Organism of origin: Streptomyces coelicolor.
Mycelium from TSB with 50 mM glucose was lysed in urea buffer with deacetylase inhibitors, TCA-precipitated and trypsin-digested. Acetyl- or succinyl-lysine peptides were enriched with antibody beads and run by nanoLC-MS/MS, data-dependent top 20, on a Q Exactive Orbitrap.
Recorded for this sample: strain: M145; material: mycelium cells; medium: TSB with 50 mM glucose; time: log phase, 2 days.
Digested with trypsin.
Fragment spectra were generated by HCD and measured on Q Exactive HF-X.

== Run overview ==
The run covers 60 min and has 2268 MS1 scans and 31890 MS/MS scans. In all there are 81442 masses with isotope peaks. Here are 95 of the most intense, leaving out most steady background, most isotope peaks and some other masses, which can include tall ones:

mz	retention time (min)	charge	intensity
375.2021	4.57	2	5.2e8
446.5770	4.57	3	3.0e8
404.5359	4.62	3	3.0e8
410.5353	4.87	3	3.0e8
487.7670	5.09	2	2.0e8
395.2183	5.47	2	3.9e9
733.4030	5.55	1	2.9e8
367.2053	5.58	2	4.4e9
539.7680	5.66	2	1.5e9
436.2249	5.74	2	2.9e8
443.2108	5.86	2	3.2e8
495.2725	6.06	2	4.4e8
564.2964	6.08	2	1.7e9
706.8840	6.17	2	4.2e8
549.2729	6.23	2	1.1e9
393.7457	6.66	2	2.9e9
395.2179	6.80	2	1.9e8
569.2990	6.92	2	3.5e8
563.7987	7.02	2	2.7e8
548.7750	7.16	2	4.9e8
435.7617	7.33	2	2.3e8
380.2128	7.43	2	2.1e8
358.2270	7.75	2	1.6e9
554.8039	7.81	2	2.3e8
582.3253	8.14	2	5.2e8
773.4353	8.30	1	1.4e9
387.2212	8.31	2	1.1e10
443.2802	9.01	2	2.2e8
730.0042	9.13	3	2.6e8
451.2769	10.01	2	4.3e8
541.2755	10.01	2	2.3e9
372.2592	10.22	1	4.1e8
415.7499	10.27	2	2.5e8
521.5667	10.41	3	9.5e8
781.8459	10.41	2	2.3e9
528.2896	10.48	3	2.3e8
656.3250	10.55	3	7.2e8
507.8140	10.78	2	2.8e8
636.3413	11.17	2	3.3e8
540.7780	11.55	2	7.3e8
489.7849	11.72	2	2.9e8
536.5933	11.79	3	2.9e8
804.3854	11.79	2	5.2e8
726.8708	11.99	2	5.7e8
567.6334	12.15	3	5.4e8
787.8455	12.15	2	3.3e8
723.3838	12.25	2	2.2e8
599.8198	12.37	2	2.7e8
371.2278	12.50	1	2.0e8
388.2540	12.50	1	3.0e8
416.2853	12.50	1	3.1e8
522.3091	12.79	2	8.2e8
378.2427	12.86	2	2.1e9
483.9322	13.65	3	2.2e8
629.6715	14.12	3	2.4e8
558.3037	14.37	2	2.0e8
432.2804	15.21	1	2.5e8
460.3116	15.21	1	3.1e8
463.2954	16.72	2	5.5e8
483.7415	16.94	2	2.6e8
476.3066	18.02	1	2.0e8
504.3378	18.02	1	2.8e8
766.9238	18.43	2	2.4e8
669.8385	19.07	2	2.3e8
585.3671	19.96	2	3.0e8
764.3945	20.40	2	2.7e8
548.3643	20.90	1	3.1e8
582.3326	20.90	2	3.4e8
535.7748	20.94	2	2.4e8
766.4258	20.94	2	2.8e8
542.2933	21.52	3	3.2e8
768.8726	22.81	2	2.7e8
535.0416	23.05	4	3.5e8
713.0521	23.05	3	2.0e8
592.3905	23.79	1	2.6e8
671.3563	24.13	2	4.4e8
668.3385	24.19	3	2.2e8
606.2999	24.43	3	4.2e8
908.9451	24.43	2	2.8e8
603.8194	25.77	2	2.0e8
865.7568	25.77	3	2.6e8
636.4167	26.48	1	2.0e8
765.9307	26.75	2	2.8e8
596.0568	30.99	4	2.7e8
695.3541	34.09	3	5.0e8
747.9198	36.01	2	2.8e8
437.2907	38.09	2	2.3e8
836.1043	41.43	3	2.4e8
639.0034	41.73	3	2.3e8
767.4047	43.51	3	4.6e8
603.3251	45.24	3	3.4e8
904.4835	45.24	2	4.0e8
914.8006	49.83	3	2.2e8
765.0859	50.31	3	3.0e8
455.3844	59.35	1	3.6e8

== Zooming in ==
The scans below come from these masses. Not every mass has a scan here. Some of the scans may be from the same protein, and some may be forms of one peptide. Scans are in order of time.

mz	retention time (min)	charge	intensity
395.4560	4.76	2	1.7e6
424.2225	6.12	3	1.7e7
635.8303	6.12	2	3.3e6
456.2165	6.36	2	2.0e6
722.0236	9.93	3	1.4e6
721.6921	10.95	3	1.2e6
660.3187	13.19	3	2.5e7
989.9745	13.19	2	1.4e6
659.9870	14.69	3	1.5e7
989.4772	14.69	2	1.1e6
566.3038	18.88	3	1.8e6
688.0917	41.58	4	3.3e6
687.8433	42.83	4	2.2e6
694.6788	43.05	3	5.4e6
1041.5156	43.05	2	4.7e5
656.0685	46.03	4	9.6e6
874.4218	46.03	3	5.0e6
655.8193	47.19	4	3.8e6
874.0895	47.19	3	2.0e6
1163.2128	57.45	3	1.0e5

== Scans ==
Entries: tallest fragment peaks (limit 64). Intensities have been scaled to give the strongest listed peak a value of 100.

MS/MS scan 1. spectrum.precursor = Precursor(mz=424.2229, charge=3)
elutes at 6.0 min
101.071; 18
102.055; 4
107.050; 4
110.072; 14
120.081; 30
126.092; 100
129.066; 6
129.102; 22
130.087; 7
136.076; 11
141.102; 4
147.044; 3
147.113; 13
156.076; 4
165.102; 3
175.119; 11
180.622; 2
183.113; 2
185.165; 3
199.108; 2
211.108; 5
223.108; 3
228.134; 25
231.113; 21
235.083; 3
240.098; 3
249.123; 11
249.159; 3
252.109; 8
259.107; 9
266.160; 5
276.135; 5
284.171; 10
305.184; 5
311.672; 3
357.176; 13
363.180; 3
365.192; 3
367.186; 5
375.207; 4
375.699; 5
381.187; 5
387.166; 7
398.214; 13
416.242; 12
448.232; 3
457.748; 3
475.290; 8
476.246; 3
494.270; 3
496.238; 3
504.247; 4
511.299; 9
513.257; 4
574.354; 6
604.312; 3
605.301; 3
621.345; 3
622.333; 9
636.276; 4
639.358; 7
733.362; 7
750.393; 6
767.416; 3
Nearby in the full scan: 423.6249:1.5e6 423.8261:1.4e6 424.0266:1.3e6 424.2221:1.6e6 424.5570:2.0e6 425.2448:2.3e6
What each peak is: 147.113 (y1 +K), 284.171 (y2 +H), 398.214 (y3 +N), 511.299 (y4 +I), 639.358 (y5 +Q), 767.416 (y6 +Q), 457.748 (y7++ +F), 228.134 (b2 +GK(+42.01)), 357.176 (b3 +E), 504.247 (b4 +F), 129.102 (y1-H2O), 130.087 (y1-NH3), 266.160 (y2-H2O), 381.187 (y3-NH3), 494.270 (y4-NH3), 622.333 (y5-NH3), 311.672 (y5-NH3++), 750.393 (y6-NH3), 375.699 (y6-NH3++), 513.257 (y8-H2O++), 211.108 (b2-NH3), 365.192 (internal INH), 101.071 (immonium Q), 102.055 (immonium E), 110.072 (immonium H), 120.081 (immonium F), 126.092 (immonium K(ac)-NH3)
Putative IDs:
#1 GK(+42.01)EFQQINHK, probability 99%
Protein: Alkyl hydroperoxide reductase C (ahpC, Q9FBP5)

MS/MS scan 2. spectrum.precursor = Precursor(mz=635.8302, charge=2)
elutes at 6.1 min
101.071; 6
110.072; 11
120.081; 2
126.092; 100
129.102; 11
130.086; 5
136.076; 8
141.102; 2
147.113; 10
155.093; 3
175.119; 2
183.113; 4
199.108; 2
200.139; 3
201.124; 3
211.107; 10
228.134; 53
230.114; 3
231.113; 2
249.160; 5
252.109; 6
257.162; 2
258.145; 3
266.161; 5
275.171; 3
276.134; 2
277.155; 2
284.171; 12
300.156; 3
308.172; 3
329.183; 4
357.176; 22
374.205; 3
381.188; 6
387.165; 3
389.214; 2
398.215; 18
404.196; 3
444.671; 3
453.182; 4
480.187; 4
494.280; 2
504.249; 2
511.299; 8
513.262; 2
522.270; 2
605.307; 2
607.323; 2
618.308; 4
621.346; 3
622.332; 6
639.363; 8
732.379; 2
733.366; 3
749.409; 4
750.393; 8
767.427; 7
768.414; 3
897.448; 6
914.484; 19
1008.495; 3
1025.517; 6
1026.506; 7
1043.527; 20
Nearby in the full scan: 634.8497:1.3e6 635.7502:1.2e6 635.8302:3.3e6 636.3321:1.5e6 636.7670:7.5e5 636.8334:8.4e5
The same neutral mass as scan 1, at another charge and at about the same time. Shared peaks include scan 1's b2, b3, b4, y1, y2, y3, y4 and y5.
What each peak is: 147.113 (y1 +K), 284.171 (y2 +H), 398.215 (y3 +N), 511.299 (y4 +I), 639.363 (y5 +Q), 914.484 (y7 +FQ), 1043.527 (y8 +E), 522.270 (y8++), 607.323 (y9++ +K(+42.01)), 228.134 (b2 +GK(+42.01)), 357.176 (b3 +E), 504.249 (b4 +F), 129.102 (y1-H2O), 130.086 (y1-NH3), 266.161 (y2-H2O), 381.188 (y3-NH3), 622.332 (y5-NH3), 750.393 (y6-NH3), 1025.517 (y8-H2O), 1026.506 (y8-NH3), 513.262 (y8-H2O++), 211.107 (b2-NH3), 200.139 (a2), 329.183 (a3), 252.109 (internal NH), 276.134 (internal FQ), 300.156 (internal K(+42.01)E), 404.196 (internal FQQ), 101.071 (immonium Q), 110.072 (immonium H), 120.081 (immonium F), 126.092 (immonium K(ac)-NH3)
Putative IDs:
#1 GK(+42.01)EFQQINHK, probability 99%
Protein: Alkyl hydroperoxide reductase C (ahpC, Q9FBP5)

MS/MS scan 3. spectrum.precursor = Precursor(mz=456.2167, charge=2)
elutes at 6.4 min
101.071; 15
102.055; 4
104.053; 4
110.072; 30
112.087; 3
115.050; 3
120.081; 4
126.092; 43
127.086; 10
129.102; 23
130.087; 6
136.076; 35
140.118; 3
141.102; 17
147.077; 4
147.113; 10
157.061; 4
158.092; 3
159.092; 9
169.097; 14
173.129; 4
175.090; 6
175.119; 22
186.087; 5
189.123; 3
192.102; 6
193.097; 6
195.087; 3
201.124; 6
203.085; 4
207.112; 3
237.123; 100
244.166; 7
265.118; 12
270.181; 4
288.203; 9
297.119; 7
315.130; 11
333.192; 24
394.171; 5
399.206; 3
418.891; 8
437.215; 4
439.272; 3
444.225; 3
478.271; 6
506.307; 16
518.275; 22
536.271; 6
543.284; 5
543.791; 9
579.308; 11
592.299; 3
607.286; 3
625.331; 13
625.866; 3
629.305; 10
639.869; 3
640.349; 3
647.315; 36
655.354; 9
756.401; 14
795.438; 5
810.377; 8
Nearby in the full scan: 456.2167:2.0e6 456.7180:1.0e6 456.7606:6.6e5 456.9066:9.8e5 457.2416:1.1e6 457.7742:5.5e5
What each peak is: 147.113 (y1 +K), 333.192 (y2 +W), 518.275 (y4 +GQ), 647.315 (y5 +E), 810.377 (y6 +Y), 265.118 (b2 +TY), 129.102 (y1-H2O), 130.087 (y1-NH3), 444.225 (y3-NH3), 629.305 (y5-H2O), 237.123 (a2), 297.119 (internal EGQ-H2O), 315.130 (internal EGQ), 101.071 (immonium Q), 102.055 (immonium E), 136.076 (immonium Y), 159.092 (immonium W)
Putative IDs:
#1 TYEGQWK, probability 85%
Protein: Alkyl hydroperoxide reductase C (ahpC, Q9FBP5)

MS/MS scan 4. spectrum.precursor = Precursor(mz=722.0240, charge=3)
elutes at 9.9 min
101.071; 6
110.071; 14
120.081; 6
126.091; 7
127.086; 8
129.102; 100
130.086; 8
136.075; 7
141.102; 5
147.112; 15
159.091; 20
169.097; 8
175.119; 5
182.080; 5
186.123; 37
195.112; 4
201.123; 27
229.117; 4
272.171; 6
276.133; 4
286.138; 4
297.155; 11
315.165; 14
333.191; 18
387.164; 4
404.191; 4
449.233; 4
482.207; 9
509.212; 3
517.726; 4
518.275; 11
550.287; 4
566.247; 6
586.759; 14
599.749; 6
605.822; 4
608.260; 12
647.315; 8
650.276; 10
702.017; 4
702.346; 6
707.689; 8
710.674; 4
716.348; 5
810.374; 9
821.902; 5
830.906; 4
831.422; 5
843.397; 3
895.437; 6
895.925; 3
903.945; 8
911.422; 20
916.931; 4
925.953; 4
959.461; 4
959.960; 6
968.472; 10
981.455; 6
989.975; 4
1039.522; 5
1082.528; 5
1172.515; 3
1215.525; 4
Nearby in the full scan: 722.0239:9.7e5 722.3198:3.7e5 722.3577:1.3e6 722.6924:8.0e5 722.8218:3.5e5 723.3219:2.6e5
Relative to scan 3, this peptide measures about 1252.63 Da heavier. Shared peaks include that scan's y1, y2, y4, y5 and y6.
What each peak is: 147.112 (y1 +K), 333.191 (y2 +W), 518.275 (y4 +GQ), 647.315 (y5 +E), 810.374 (y6 +Y), 911.422 (y7 +T), 989.975 (y15++), 186.123 (b2 +GK), 315.165 (b3 +E), 1082.528 (b9), 129.102 (y1-H2O), 130.086 (y1-NH3), 916.931 (y14-NH3++), 981.455 (y15-NH3++), 169.097 (b2-NH3), 297.155 (b3-H2O), 843.397 (b14-H2O++), 716.348 (parent-NH3+++), 276.133 (internal FQ), 404.191 (internal FQQ), 101.071 (immonium Q), 110.071 (immonium H), 120.081 (immonium F), 136.075 (immonium Y), 159.091 (immonium W)
Putative IDs:
#1 GKEFQQINHK(+43.01)TYEGQWK, probability 75%
Protein: Alkyl hydroperoxide reductase C (ahpC, Q9FBP5), if the peptide is right

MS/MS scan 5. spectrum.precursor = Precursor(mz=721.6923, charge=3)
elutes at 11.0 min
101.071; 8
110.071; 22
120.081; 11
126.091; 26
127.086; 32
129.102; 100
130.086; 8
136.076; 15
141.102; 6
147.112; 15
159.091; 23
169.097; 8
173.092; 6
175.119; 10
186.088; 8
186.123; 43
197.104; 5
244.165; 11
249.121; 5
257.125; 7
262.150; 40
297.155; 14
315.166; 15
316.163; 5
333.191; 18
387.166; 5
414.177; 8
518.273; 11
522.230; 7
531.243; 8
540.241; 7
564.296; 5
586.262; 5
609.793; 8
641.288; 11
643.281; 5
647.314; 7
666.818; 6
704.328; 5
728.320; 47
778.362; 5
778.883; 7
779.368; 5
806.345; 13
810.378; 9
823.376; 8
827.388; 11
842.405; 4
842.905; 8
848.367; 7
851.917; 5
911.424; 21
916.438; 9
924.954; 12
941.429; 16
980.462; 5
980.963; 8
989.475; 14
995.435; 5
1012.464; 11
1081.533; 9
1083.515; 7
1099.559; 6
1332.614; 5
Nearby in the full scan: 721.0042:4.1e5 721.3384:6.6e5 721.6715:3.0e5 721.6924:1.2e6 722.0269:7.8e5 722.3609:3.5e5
Compared with scan 3, this peptide measures about 1251.64 Da heavier. Shared peaks include scan 3's y1, y2, y4, y5 and y6.
What each peak is: 147.112 (y1 +K), 333.191 (y2 +W), 518.273 (y4 +GQ), 647.314 (y5 +E), 810.378 (y6 +Y), 911.424 (y7 +T), 1081.533 (y8 +K(+42.01)), 609.793 (y9++ +H), 666.818 (y10++ +N), 924.954 (y14++), 989.475 (y15++ +E), 186.123 (b2 +GK), 315.166 (b3 +E), 851.917 (b14++), 129.102 (y1-H2O), 130.086 (y1-NH3), 316.163 (y2-NH3), 778.883 (y12-NH3++), 916.438 (y14-NH3++), 980.462 (y15-H2O++), 980.963 (y15-NH3++), 169.097 (b2-NH3), 297.155 (b3-H2O), 842.905 (b14-H2O++), 186.088 (internal GQ), 257.125 (internal QQ), 101.071 (immonium Q), 110.071 (immonium H), 120.081 (immonium F), 126.091 (immonium K(ac)-NH3), 136.076 (immonium Y), 159.091 (immonium W)
Putative IDs:
#1 GKEFQQINHK(+42.01)TYEGQWK, probability 99%
Protein: Alkyl hydroperoxide reductase C (ahpC, Q9FBP5)

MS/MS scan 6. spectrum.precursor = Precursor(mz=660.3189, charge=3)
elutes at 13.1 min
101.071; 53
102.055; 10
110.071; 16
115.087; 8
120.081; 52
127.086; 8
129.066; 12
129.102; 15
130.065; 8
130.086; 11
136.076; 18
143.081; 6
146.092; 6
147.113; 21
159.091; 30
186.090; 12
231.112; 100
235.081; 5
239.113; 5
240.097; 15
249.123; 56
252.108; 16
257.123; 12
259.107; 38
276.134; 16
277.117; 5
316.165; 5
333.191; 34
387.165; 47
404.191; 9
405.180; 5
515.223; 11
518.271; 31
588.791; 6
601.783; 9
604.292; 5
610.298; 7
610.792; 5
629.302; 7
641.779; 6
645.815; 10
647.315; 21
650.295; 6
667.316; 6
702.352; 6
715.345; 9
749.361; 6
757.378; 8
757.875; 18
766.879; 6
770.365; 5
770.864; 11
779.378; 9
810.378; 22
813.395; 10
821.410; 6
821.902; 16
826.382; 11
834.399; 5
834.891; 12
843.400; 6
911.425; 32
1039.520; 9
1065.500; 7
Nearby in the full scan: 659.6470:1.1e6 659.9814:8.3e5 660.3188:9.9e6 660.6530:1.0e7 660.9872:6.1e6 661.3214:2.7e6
What each peak is: none
Putative IDs: not identified

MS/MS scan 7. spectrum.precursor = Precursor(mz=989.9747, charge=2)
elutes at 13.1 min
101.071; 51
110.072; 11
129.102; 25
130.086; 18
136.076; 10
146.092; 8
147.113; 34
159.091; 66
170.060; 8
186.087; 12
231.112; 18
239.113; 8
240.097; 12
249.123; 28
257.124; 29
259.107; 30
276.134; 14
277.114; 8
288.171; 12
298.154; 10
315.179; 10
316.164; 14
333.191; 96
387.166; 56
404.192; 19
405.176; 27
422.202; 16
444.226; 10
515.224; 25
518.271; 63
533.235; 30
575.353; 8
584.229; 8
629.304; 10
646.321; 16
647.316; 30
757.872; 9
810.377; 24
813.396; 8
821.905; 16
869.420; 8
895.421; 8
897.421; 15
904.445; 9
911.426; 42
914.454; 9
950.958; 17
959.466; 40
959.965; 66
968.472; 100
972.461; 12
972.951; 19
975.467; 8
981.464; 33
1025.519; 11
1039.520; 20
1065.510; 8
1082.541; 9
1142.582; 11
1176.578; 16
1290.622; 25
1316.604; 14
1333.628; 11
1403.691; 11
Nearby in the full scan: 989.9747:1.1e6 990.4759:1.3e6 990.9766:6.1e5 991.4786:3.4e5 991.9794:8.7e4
Compared with scan 3, this peptide measures about 1067.52 Da heavier. Shared peaks include scan 3's y1, y2, y4, y5 and y6.
What each peak is: 147.113 (y1 +K), 333.191 (y2 +W), 518.271 (y4 +GQ), 647.316 (y5 +E), 810.377 (y6 +Y), 911.426 (y7 +T), 1333.628 (y10 +NHK(+43.01)), 405.176 (b3 +EFQ), 533.235 (b4 +Q), 646.321 (b5 +I), 897.421 (b7 +NH), 129.102 (y1-H2O), 130.086 (y1-NH3), 315.179 (y2-H2O), 316.164 (y2-NH3), 444.226 (y3-NH3), 1316.604 (y10-NH3), 259.107 (b2-H2O), 387.166 (b3-H2O), 515.224 (b4-H2O), 249.123 (a2), 869.420 (a7), 981.464 (parent-NH3++), 186.087 (internal GQ), 257.124 (internal QQ), 276.134 (internal FQ), 404.192 (internal FQQ), 101.071 (immonium Q), 110.072 (immonium H), 136.076 (immonium Y), 159.091 (immonium W)
Putative IDs:
#1 EFQQINHK(+43.01)TYEGQWK, probability 75%
Protein: Alkyl hydroperoxide reductase C (ahpC, Q9FBP5), if the peptide is right

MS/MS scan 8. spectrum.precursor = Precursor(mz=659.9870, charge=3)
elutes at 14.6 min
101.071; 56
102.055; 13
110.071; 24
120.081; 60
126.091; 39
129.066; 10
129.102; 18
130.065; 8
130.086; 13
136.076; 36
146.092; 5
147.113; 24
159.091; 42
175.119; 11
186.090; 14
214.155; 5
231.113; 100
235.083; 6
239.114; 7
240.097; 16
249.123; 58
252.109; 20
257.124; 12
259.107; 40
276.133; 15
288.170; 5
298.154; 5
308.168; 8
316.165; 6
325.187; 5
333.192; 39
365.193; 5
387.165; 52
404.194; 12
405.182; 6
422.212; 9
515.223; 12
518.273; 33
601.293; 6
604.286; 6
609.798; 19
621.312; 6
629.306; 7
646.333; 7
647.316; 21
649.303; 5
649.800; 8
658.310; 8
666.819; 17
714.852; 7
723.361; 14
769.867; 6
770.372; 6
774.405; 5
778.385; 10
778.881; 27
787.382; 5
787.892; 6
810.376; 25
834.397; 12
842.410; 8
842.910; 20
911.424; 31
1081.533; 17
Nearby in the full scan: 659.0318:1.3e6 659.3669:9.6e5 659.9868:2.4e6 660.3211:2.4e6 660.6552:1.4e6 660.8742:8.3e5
Compared with scan 5, the neutral mass is about 185.12 Da lighter. Shared peaks include scan 5's y2, y4, y5, y6, y7, y8, y9++ and y10++.
What each peak is: 147.113 (y1 +K), 333.192 (y2 +W), 518.273 (y4 +GQ), 647.316 (y5 +E), 810.376 (y6 +Y), 911.424 (y7 +T), 1081.533 (y8 +K(+42.01)), 609.798 (y9++ +H), 666.819 (y10++ +N), 723.361 (y11++ +I), 129.102 (y1-H2O), 130.086 (y1-NH3), 316.165 (y2-NH3), 629.306 (y5-H2O), 658.310 (y10-NH3++), 714.852 (y11-NH3++), 778.385 (y12-H2O++), 778.881 (y12-NH3++), 842.410 (y13-H2O++), 842.910 (y13-NH3++), 259.107 (b2-H2O), 387.165 (b3-H2O), 515.223 (b4-H2O), 102.055 (a1), 249.123 (a2), 252.109 (internal NH), 257.124 (internal QQ), 276.133 (internal FQ), 365.193 (internal INH), 404.194 (internal FQQ), 422.212 (internal NHK(+42.01)), 101.071 (immonium Q), 110.071 (immonium H), 120.081 (immonium F), 126.091 (immonium K(ac)-NH3), 136.076 (immonium Y), 159.091 (immonium W)
Putative IDs:
#1 EFQQINHK(+42.01)TYEGQWK, probability 99%
Protein: Alkyl hydroperoxide reductase C (ahpC, Q9FBP5)

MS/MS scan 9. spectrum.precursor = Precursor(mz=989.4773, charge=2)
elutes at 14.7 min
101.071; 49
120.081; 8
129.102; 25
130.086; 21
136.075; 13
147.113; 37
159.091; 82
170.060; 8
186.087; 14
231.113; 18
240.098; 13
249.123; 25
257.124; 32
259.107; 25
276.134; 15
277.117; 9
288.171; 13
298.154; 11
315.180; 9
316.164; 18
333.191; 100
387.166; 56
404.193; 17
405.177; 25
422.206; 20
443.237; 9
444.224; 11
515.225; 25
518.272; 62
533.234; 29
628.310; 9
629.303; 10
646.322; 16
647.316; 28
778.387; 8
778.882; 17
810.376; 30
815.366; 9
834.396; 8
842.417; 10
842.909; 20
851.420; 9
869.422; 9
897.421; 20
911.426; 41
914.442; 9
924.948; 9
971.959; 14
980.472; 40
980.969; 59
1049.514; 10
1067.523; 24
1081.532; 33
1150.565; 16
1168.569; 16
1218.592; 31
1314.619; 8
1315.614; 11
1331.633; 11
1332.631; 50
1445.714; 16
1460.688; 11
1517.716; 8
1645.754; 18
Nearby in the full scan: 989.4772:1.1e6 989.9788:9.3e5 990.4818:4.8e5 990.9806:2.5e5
Same neutral mass as scan 8, in a different charge state and at about the same time. Recurring here: scan 8's y1, y2, y4, y5, y6, y7 and y8.
What each peak is: 147.113 (y1 +K), 333.191 (y2 +W), 518.272 (y4 +GQ), 647.316 (y5 +E), 810.376 (y6 +Y), 911.426 (y7 +T), 1081.532 (y8 +K(+42.01)), 1218.592 (y9 +H), 1332.631 (y10 +N), 1445.714 (y11 +I), 851.420 (y13++ +QQ), 924.948 (y14++ +F), 277.117 (b2 +EF), 405.177 (b3 +Q), 533.234 (b4 +Q), 646.322 (b5 +I), 897.421 (b7 +NH), 1067.523 (b8 +K(+42.01)), 1168.569 (b9 +T), 1331.633 (b10 +Y), 1460.688 (b11 +E), 1517.716 (b12 +G), 1645.754 (b13 +Q), 129.102 (y1-H2O), 130.086 (y1-NH3), 315.180 (y2-H2O), 316.164 (y2-NH3), 443.237 (y3-H2O), 444.224 (y3-NH3), 1315.614 (y10-NH3), 778.387 (y12-H2O++), 778.882 (y12-NH3++), 842.417 (y13-H2O++), 842.909 (y13-NH3++), 259.107 (b2-H2O), 387.166 (b3-H2O), 515.225 (b4-H2O), 628.310 (b5-H2O), 1049.514 (b8-H2O), 1150.565 (b9-H2O), 1314.619 (b10-NH3), 249.123 (a2), 869.422 (a7), 980.472 (parent-H2O++), 980.969 (parent-NH3++), 186.087 (internal GQ), 257.124 (internal QQ), 276.134 (internal FQ), 404.193 (internal FQQ), 101.071 (immonium Q), 120.081 (immonium F), 136.075 (immonium Y), 159.091 (immonium W)
Putative IDs:
#1 EFQQINHK(+42.01)TYEGQWK, probability 99%
Protein: Alkyl hydroperoxide reductase C (ahpC, Q9FBP5)

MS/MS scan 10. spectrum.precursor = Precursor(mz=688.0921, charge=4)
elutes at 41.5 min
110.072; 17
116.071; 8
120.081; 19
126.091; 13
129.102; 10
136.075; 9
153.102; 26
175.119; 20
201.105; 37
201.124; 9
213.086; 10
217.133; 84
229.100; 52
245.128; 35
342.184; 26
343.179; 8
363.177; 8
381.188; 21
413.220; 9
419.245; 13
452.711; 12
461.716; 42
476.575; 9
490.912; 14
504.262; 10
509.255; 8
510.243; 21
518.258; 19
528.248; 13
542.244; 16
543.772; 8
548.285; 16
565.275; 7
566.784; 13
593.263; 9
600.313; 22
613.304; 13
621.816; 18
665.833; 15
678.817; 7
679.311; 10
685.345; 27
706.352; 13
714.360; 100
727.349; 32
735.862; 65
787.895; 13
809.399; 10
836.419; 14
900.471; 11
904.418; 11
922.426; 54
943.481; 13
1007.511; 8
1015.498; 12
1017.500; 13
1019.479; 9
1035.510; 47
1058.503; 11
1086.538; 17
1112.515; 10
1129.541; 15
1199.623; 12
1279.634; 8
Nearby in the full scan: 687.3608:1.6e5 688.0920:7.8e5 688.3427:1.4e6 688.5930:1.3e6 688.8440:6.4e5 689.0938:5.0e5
What each peak is: none
Putative IDs: none found

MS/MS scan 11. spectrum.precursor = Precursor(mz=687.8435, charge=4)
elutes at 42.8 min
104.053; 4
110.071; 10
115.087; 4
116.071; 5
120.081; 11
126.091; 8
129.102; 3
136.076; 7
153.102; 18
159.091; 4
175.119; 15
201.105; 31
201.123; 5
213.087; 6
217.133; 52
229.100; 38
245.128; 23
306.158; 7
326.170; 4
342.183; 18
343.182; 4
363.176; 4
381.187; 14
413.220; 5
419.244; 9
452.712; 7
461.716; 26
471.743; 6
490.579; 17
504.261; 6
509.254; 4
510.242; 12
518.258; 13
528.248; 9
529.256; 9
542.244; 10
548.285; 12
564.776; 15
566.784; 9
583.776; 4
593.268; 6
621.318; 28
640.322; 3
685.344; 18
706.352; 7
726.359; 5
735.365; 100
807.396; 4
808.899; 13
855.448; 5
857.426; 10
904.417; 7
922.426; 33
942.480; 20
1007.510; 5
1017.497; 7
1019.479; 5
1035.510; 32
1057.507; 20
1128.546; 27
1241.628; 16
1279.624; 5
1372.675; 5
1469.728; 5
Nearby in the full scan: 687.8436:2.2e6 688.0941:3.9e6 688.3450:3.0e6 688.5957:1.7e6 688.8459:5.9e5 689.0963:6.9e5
What each peak is: 175.119 (y1 +R), 306.158 (y2 +M), 419.244 (y3 +L), 548.285 (y4 +E), 685.344 (y5 +H), 855.448 (y6 +K(+42.01)), 942.480 (y7 +S), 471.743 (y7++), 1057.507 (y8 +D), 529.256 (y8++), 1128.546 (y9 +A), 564.776 (y9++), 1241.628 (y10 +L), 621.318 (y10++), 1372.675 (y11 +M), 1469.728 (y12 +P), 735.365 (y12++), 490.579 (y12+++), 808.899 (y13++ +F), 857.426 (y14++ +P), 381.187 (b3 +KDH), 593.268 (b5 +PD), 706.352 (b6 +L), 807.396 (b7 +T), 922.426 (b8 +D), 461.716 (b8++), 1035.510 (b9 +L), 518.258 (b9++), 566.784 (b10++ +P), 1279.624 (b11 +F), 640.322 (b11++), 726.359 (y12-H2O++), 363.176 (b3-H2O), 904.417 (b8-H2O), 452.712 (b8-H2O++), 1017.497 (b9-H2O), 509.254 (b9-H2O++), 1007.510 (a9), 201.105 (internal PM-CO), 213.087 (internal PD), 217.133 (internal PF-CO), 229.100 (internal PM), 245.128 (internal PF), 326.170 (internal PDL), 342.183 (internal PFP), 413.220 (internal PMLA), 528.248 (internal PMLAD), 542.244 (internal PDLTD), 104.053 (immonium M), 110.071 (immonium H), 120.081 (immonium F), 126.091 (immonium K(ac)-NH3)
Putative IDs:
#1 KDHPDLTDLPFPMLADSK(+42.01)HELMR, probability 99%
Protein: Alkyl hydroperoxide reductase C (ahpC, Q9FBP5)

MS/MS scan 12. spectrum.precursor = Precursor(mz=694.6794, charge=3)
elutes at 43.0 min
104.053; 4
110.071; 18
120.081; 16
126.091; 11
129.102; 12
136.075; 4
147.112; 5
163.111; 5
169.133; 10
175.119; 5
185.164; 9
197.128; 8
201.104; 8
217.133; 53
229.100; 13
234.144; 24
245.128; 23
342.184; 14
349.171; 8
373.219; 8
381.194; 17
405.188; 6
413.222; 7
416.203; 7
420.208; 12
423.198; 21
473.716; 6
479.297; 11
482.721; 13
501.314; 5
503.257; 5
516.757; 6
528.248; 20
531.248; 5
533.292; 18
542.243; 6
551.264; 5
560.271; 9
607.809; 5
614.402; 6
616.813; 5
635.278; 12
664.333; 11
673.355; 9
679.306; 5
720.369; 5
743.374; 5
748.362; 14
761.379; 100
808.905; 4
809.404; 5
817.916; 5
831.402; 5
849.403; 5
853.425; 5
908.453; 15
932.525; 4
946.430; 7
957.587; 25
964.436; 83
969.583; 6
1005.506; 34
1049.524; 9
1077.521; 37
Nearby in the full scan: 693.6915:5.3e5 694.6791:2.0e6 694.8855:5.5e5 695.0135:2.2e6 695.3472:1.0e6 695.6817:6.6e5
What each peak is: 147.112 (y1 +K), 234.144 (y2 +S), 349.171 (y3 +D), 420.208 (y4 +A), 533.292 (y5 +L), 664.333 (y6 +M), 761.379 (y7 +P), 381.194 (y7++), 908.453 (y8 +F), 1005.506 (y9 +P), 503.257 (y9++), 423.198 (b3 +K(+42.01)DH), 635.278 (b5 +PD), 748.362 (b6 +L), 849.403 (b7 +T), 964.436 (b8 +D), 482.721 (b8++), 1077.521 (b9 +L), 129.102 (y1-H2O), 743.374 (y7-H2O), 405.188 (b3-H2O), 831.402 (b7-H2O), 416.203 (b7-H2O++), 946.430 (b8-H2O), 473.716 (b8-H2O++), 720.369 (a6), 1049.524 (a9), 201.104 (internal PM-CO), 217.133 (internal PF-CO), 229.100 (internal PM), 245.128 (internal PF), 342.184 (internal PML), 413.222 (internal PMLA), 528.248 (internal PMLAD), 542.243 (internal PDLTD), 104.053 (immonium M), 110.071 (immonium H), 120.081 (immonium F), 126.091 (immonium K(ac)-NH3)
Putative IDs:
#1 K(+42.01)DHPDLTDLPFPMLADSK, probability 99%
Protein: Alkyl hydroperoxide reductase C (ahpC, Q9FBP5)

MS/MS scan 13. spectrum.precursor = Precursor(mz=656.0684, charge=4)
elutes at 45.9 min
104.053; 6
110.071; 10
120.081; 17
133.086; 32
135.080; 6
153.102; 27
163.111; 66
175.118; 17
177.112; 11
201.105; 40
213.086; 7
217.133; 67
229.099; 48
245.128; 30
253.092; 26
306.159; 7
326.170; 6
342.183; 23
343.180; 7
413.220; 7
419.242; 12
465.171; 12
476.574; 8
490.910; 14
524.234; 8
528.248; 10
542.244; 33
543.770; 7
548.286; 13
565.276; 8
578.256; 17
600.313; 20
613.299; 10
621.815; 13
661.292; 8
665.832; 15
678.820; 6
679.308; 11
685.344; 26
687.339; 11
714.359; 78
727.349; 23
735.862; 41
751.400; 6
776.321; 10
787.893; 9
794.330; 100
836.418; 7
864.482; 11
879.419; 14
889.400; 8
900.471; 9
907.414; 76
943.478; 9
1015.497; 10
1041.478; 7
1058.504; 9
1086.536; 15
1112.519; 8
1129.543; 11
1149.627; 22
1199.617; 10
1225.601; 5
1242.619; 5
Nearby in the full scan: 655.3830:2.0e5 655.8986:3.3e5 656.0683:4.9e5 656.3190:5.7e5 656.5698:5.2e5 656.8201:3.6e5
What each peak is: none
Putative IDs: unidentified

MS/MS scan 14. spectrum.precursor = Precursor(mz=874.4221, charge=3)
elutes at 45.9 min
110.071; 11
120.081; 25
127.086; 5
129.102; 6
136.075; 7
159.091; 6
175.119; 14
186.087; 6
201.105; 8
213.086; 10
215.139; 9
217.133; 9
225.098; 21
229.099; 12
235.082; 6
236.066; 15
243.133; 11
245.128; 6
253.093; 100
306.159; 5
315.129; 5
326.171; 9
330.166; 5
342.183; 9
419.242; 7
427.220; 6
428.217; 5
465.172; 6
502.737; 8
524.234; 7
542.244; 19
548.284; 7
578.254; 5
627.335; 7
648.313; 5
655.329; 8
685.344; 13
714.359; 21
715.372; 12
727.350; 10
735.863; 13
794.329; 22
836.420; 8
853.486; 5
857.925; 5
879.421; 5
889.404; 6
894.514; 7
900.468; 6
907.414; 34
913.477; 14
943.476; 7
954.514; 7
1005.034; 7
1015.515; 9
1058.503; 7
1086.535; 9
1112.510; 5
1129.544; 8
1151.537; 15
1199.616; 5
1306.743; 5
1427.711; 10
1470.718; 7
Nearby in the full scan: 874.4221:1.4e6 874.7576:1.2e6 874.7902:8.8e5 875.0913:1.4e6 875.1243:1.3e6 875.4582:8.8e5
Compared with scan 11, the neutral mass is about 127.10 Da lighter. Shared peaks include scan 11's y1, y2, y3, y4 and y5.
What each peak is: 175.119 (y1 +R), 306.159 (y2 +M), 419.242 (y3 +L), 548.284 (y4 +E), 685.344 (y5 +H), 943.476 (y7 +SK(+43.01)), 1058.503 (y8 +D), 1129.544 (y9 +A), 1470.718 (y12 +PML), 735.863 (y12++), 857.925 (y14++ +PF), 253.093 (b2 +DH), 465.172 (b4 +PD), 578.254 (b5 +L), 794.329 (b7 +TD), 907.414 (b8 +L), 502.737 (b9++ +P), 1151.537 (b10 +F), 1112.510 (y9-NH3), 727.350 (y12-NH3++), 235.082 (b2-H2O), 889.404 (b8-H2O), 225.098 (a2), 879.421 (a8), 201.105 (internal PM-CO), 213.086 (internal PD), 215.139 (internal LT), 217.133 (internal PF-CO), 229.099 (internal PM), 243.133 (internal EL), 245.128 (internal PF), 326.171 (internal PDL), 330.166 (internal DLT), 342.183 (internal PFP), 427.220 (internal PDLT), 542.244 (internal PDLTD), 655.329 (internal PDLTDL), 110.071 (immonium H), 120.081 (immonium F)
Putative IDs:
#1 DHPDLTDLPFPMLADSK(+43.01)HELMR, probability 85%
Protein: Alkyl hydroperoxide reductase C (ahpC, Q9FBP5)

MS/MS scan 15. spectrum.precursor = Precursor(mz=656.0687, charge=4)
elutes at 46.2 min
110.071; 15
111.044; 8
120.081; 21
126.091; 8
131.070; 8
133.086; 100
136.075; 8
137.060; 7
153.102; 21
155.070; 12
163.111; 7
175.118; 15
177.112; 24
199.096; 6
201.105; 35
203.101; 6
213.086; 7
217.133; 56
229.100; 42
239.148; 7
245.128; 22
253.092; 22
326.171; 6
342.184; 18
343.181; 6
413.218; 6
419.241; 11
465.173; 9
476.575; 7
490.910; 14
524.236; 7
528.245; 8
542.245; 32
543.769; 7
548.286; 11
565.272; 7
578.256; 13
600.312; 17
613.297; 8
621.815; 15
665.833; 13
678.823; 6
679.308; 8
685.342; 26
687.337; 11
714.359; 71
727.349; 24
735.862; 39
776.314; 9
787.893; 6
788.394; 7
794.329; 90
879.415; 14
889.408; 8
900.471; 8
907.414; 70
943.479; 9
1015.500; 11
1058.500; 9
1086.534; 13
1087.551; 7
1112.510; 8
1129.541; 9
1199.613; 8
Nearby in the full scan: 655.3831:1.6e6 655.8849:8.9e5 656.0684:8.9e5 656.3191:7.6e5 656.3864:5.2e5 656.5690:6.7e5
Same neutral mass and time as scan 14, whose b8, y3, y4, y5, y7, y8, y9 and y12++ recur. So it is probably the same peptide, though this scan can't settle it alone.
What each peak is: none
Putative IDs: unassigned

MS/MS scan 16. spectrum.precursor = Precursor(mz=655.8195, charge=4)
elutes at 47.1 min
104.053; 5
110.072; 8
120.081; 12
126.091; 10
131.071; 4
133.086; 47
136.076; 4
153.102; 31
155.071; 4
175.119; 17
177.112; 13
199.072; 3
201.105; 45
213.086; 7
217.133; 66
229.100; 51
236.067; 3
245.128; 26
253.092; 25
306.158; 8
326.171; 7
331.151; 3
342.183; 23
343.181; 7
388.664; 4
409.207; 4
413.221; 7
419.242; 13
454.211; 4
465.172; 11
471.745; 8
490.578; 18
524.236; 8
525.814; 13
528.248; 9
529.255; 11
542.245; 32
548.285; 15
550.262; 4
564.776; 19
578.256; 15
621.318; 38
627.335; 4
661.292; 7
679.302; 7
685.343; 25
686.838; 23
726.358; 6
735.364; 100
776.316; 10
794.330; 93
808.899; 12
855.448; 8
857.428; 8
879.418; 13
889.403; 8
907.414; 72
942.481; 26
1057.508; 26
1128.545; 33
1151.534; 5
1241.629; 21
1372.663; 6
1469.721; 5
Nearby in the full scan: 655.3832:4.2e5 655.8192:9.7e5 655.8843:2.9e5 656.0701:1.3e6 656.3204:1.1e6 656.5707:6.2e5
Compared with scan 11, the neutral mass is about 128.10 Da lighter. Recurring here: that scan's y10, y10++, y11, y12, y12++, y12+++, y13++ and y14++. Moved by the same mass: scan 11's b3 to 253.092 (b2 here), b5 to 465.172 (b4 here), b6 to 578.256 (b5 here), b7 to 679.302 (b6 here), b8 to 794.330 (b7 here).
What each peak is: 175.119 (y1 +R), 306.158 (y2 +M), 419.242 (y3 +L), 548.285 (y4 +E), 685.343 (y5 +H), 855.448 (y6 +K(+42.01)), 942.481 (y7 +S), 471.745 (y7++), 1057.508 (y8 +D), 529.255 (y8++), 1128.545 (y9 +A), 564.776 (y9++), 1241.629 (y10 +L), 621.318 (y10++), 1372.663 (y11 +M), 686.838 (y11++), 1469.721 (y12 +P), 735.364 (y12++), 490.578 (y12+++), 808.899 (y13++ +F), 857.428 (y14++ +P), 253.092 (b2 +DH), 465.172 (b4 +PD), 578.256 (b5 +L), 679.302 (b6 +T), 794.330 (b7 +D), 907.414 (b8 +L), 454.211 (b8++), 1151.534 (b10 +PF), 726.358 (y12-H2O++), 661.292 (b6-H2O), 331.151 (b6-H2O++), 776.316 (b7-H2O), 388.664 (b7-H2O++), 889.403 (b8-H2O), 550.262 (a5), 879.418 (a8), 201.105 (internal PM-CO), 213.086 (internal PD), 217.133 (internal PF-CO), 229.100 (internal PM), 245.128 (internal PF), 326.171 (internal PDL), 342.183 (internal PFP), 413.221 (internal PMLA), 528.248 (internal PMLAD), 542.245 (internal PDLTD), 104.053 (immonium M), 110.072 (immonium H), 120.081 (immonium F), 126.091 (immonium K(ac)-NH3)
Putative IDs:
#1 DHPDLTDLPFPMLADSK(+42.01)HELMR, probability 99%
Protein: Alkyl hydroperoxide reductase C (ahpC, Q9FBP5)

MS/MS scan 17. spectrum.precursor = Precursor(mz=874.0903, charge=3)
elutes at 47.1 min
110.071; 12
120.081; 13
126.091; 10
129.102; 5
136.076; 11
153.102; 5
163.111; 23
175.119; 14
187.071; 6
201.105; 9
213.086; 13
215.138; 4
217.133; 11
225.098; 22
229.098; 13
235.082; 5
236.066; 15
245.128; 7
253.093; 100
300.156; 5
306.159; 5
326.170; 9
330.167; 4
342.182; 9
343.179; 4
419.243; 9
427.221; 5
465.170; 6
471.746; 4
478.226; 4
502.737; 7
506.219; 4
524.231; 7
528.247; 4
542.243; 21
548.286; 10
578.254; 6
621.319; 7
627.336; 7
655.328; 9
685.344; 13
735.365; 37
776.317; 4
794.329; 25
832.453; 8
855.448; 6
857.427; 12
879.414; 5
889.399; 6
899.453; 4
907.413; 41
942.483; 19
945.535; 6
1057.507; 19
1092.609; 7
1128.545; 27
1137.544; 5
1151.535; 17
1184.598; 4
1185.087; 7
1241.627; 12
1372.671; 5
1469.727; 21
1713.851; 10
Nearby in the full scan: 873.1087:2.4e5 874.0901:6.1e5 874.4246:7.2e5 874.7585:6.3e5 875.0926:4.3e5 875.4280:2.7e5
Same neutral mass as scan 16, in a different charge state and at about the same time. The peaks in common include scan 16's y8, y9, y10, y10++, y11, y12, y12++ and y14++.
What each peak is: 175.119 (y1 +R), 306.159 (y2 +M), 419.243 (y3 +L), 548.286 (y4 +E), 685.344 (y5 +H), 343.179 (y5++), 855.448 (y6 +K(+42.01)), 942.483 (y7 +S), 471.746 (y7++), 1057.507 (y8 +D), 1128.545 (y9 +A), 1241.627 (y10 +L), 621.319 (y10++), 1372.671 (y11 +M), 1469.727 (y12 +P), 735.365 (y12++), 1713.851 (y14 +PF), 857.427 (y14++), 253.093 (b2 +DH), 465.170 (b4 +PD), 578.254 (b5 +L), 794.329 (b7 +TD), 907.413 (b8 +L), 502.737 (b9++ +P), 1151.535 (b10 +F), 235.082 (b2-H2O), 776.317 (b7-H2O), 889.399 (b8-H2O), 225.098 (a2), 879.414 (a8), 187.071 (internal AD), 201.105 (internal PM-CO), 213.086 (internal PD), 215.138 (internal LT), 217.133 (internal PF-CO), 229.098 (internal PM), 245.128 (internal PF), 300.156 (internal LAD), 326.170 (internal PDL), 330.167 (internal DLT), 342.182 (internal PFP), 427.221 (internal PDLT), 528.247 (internal PMLAD), 542.243 (internal PDLTD), 655.328 (internal PDLTDL), 110.071 (immonium H), 120.081 (immonium F), 126.091 (immonium K(ac)-NH3)
Putative IDs:
#1 DHPDLTDLPFPMLADSK(+42.01)HELMR, probability 99%
Protein: Alkyl hydroperoxide reductase C (ahpC, Q9FBP5)

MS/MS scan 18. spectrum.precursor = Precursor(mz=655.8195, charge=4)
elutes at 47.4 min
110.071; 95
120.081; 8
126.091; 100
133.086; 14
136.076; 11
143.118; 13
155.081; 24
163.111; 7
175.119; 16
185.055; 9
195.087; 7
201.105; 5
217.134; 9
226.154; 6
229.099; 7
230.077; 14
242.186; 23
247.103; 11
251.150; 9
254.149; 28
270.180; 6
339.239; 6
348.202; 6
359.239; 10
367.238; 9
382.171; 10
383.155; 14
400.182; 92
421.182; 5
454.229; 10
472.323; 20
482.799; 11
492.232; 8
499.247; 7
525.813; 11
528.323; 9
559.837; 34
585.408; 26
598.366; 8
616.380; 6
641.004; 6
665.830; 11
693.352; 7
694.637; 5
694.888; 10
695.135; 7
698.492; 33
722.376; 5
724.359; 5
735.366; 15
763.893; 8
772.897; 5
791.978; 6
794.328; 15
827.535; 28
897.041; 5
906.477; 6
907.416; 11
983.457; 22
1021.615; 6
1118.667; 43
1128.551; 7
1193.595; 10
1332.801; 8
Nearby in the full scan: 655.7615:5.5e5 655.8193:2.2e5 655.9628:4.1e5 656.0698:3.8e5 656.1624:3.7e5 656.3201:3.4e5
The same precursor as scan 16 and at about the same time. Recurring here: scan 16's b7, b8, y1, y9 and y12++.
What each peak is: 175.119 (y1 +R), 1128.551 (y9), 735.366 (y12++ +PML), 794.328 (b7), 907.416 (b8 +L), 110.071 (immonium H), 120.081 (immonium F), 126.091 (immonium K(ac)-NH3), 143.118 (immonium K(ac))
Putative IDs:
#1 DHPDLTDLPFPMLADSK(+42.01)HELMR, probability 60%
Protein: Alkyl hydroperoxide reductase C (ahpC, Q9FBP5), if the peptide is right

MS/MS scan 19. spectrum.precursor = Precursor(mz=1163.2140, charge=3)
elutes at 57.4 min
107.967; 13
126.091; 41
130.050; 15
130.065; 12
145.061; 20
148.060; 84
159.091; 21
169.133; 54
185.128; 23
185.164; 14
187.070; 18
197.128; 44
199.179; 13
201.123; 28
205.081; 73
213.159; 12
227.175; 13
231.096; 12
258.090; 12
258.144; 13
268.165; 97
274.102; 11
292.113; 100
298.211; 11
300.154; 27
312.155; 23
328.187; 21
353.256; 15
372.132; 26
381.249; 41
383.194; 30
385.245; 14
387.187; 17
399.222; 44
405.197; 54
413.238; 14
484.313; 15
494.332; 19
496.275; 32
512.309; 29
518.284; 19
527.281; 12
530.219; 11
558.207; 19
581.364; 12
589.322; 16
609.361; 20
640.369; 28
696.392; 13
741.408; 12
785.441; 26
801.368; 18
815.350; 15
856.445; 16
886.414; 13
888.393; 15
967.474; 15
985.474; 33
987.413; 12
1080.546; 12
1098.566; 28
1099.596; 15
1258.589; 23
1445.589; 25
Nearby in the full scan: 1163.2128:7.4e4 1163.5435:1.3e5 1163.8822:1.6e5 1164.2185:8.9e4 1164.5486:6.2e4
What each peak is: 148.060 (y1 +E), 205.081 (y2 +G), 292.113 (y3 +S), 405.197 (y4 +L), 518.284 (y5 +L), 589.322 (y6 +A), 785.441 (y8 +PV), 213.159 (b2 +VL), 328.187 (b3 +D), 399.222 (b4 +A), 512.309 (b5 +L), 640.369 (b6 +Q), 741.408 (b7 +T), 856.445 (b8 +D), 985.474 (b9 +E), 1098.566 (b10 +L), 1258.589 (b11 +C(+57.02)), 130.050 (y1-H2O), 187.070 (y2-H2O), 274.102 (y3-H2O), 387.187 (y4-H2O), 967.474 (b9-H2O), 1080.546 (b10-H2O), 185.164 (a2), 484.313 (a5), 145.061 (internal SG), 169.133 (internal PV-CO), 185.128 (internal AL), 197.128 (internal PV), 199.179 (internal LL-CO), 201.123 (internal LS), 227.175 (internal LL), 231.096 (internal ET), 258.090 (internal C(+57.02)P), 258.144 (internal SK(+42.01)), 268.165 (internal PVA), 298.211 (internal ALL), 300.154 (internal LDA), 312.155 (internal DPV), 372.132 (internal PC(+57.02)N), 381.249 (internal PVAL), 383.194 (internal DPVA), 385.245 (internal ALLS), 413.238 (internal LDAL), 494.332 (internal PVALL), 581.364 (internal PVALLS), 815.350 (internal PC(+57.02)NWSK(+42.01)), 126.091 (immonium K(ac)-NH3), 159.091 (immonium W)
Putative IDs:
#1 VLDALQTDELC(+57.02)PC(+57.02)NWSK(+42.01)GDETLDPVALLSGE, probability 99%
Protein: Alkyl hydroperoxide reductase C (ahpC, Q9FBP5)

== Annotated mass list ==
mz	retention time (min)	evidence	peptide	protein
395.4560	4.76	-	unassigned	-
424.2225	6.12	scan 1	GK(+42.01)EFQQINHK	ahpC
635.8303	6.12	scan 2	GK(+42.01)EFQQINHK	ahpC
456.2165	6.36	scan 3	TYEGQWK	ahpC
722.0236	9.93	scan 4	GKEFQQINHK(+43.01)TYEGQWK (uncertain)	ahpC, if the peptide is right
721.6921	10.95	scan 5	GKEFQQINHK(+42.01)TYEGQWK	ahpC
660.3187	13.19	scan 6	unassigned	-
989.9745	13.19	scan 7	EFQQINHK(+43.01)TYEGQWK (uncertain)	ahpC, if the peptide is right
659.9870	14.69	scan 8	EFQQINHK(+42.01)TYEGQWK	ahpC
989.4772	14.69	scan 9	EFQQINHK(+42.01)TYEGQWK	ahpC
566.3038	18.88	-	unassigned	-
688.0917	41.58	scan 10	unassigned	-
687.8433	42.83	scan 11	KDHPDLTDLPFPMLADSK(+42.01)HELMR	ahpC
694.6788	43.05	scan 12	K(+42.01)DHPDLTDLPFPMLADSK	ahpC
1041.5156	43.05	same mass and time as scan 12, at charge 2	K(+42.01)DHPDLTDLPFPMLADSK	ahpC
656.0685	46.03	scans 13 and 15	unassigned	-
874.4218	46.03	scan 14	DHPDLTDLPFPMLADSK(+43.01)HELMR	ahpC
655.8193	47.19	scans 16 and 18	DHPDLTDLPFPMLADSK(+42.01)HELMR	ahpC
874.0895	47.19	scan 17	DHPDLTDLPFPMLADSK(+42.01)HELMR	ahpC
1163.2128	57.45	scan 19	VLDALQTDELC(+57.02)PC(+57.02)NWSK(+42.01)GDETLDPVALLSGE	ahpC

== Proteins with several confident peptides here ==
- Scans 1, 2, 3, 5, 8, 9, 11, 12, 14, 16, 17 and 19: 8 peptides of Alkyl hydroperoxide reductase C (ahpC, Q9FBP5). These scans cover residues 22-38, 88-110 and 154-184 of its 184 residues. Scans 4, 7 and 18 may belong here too.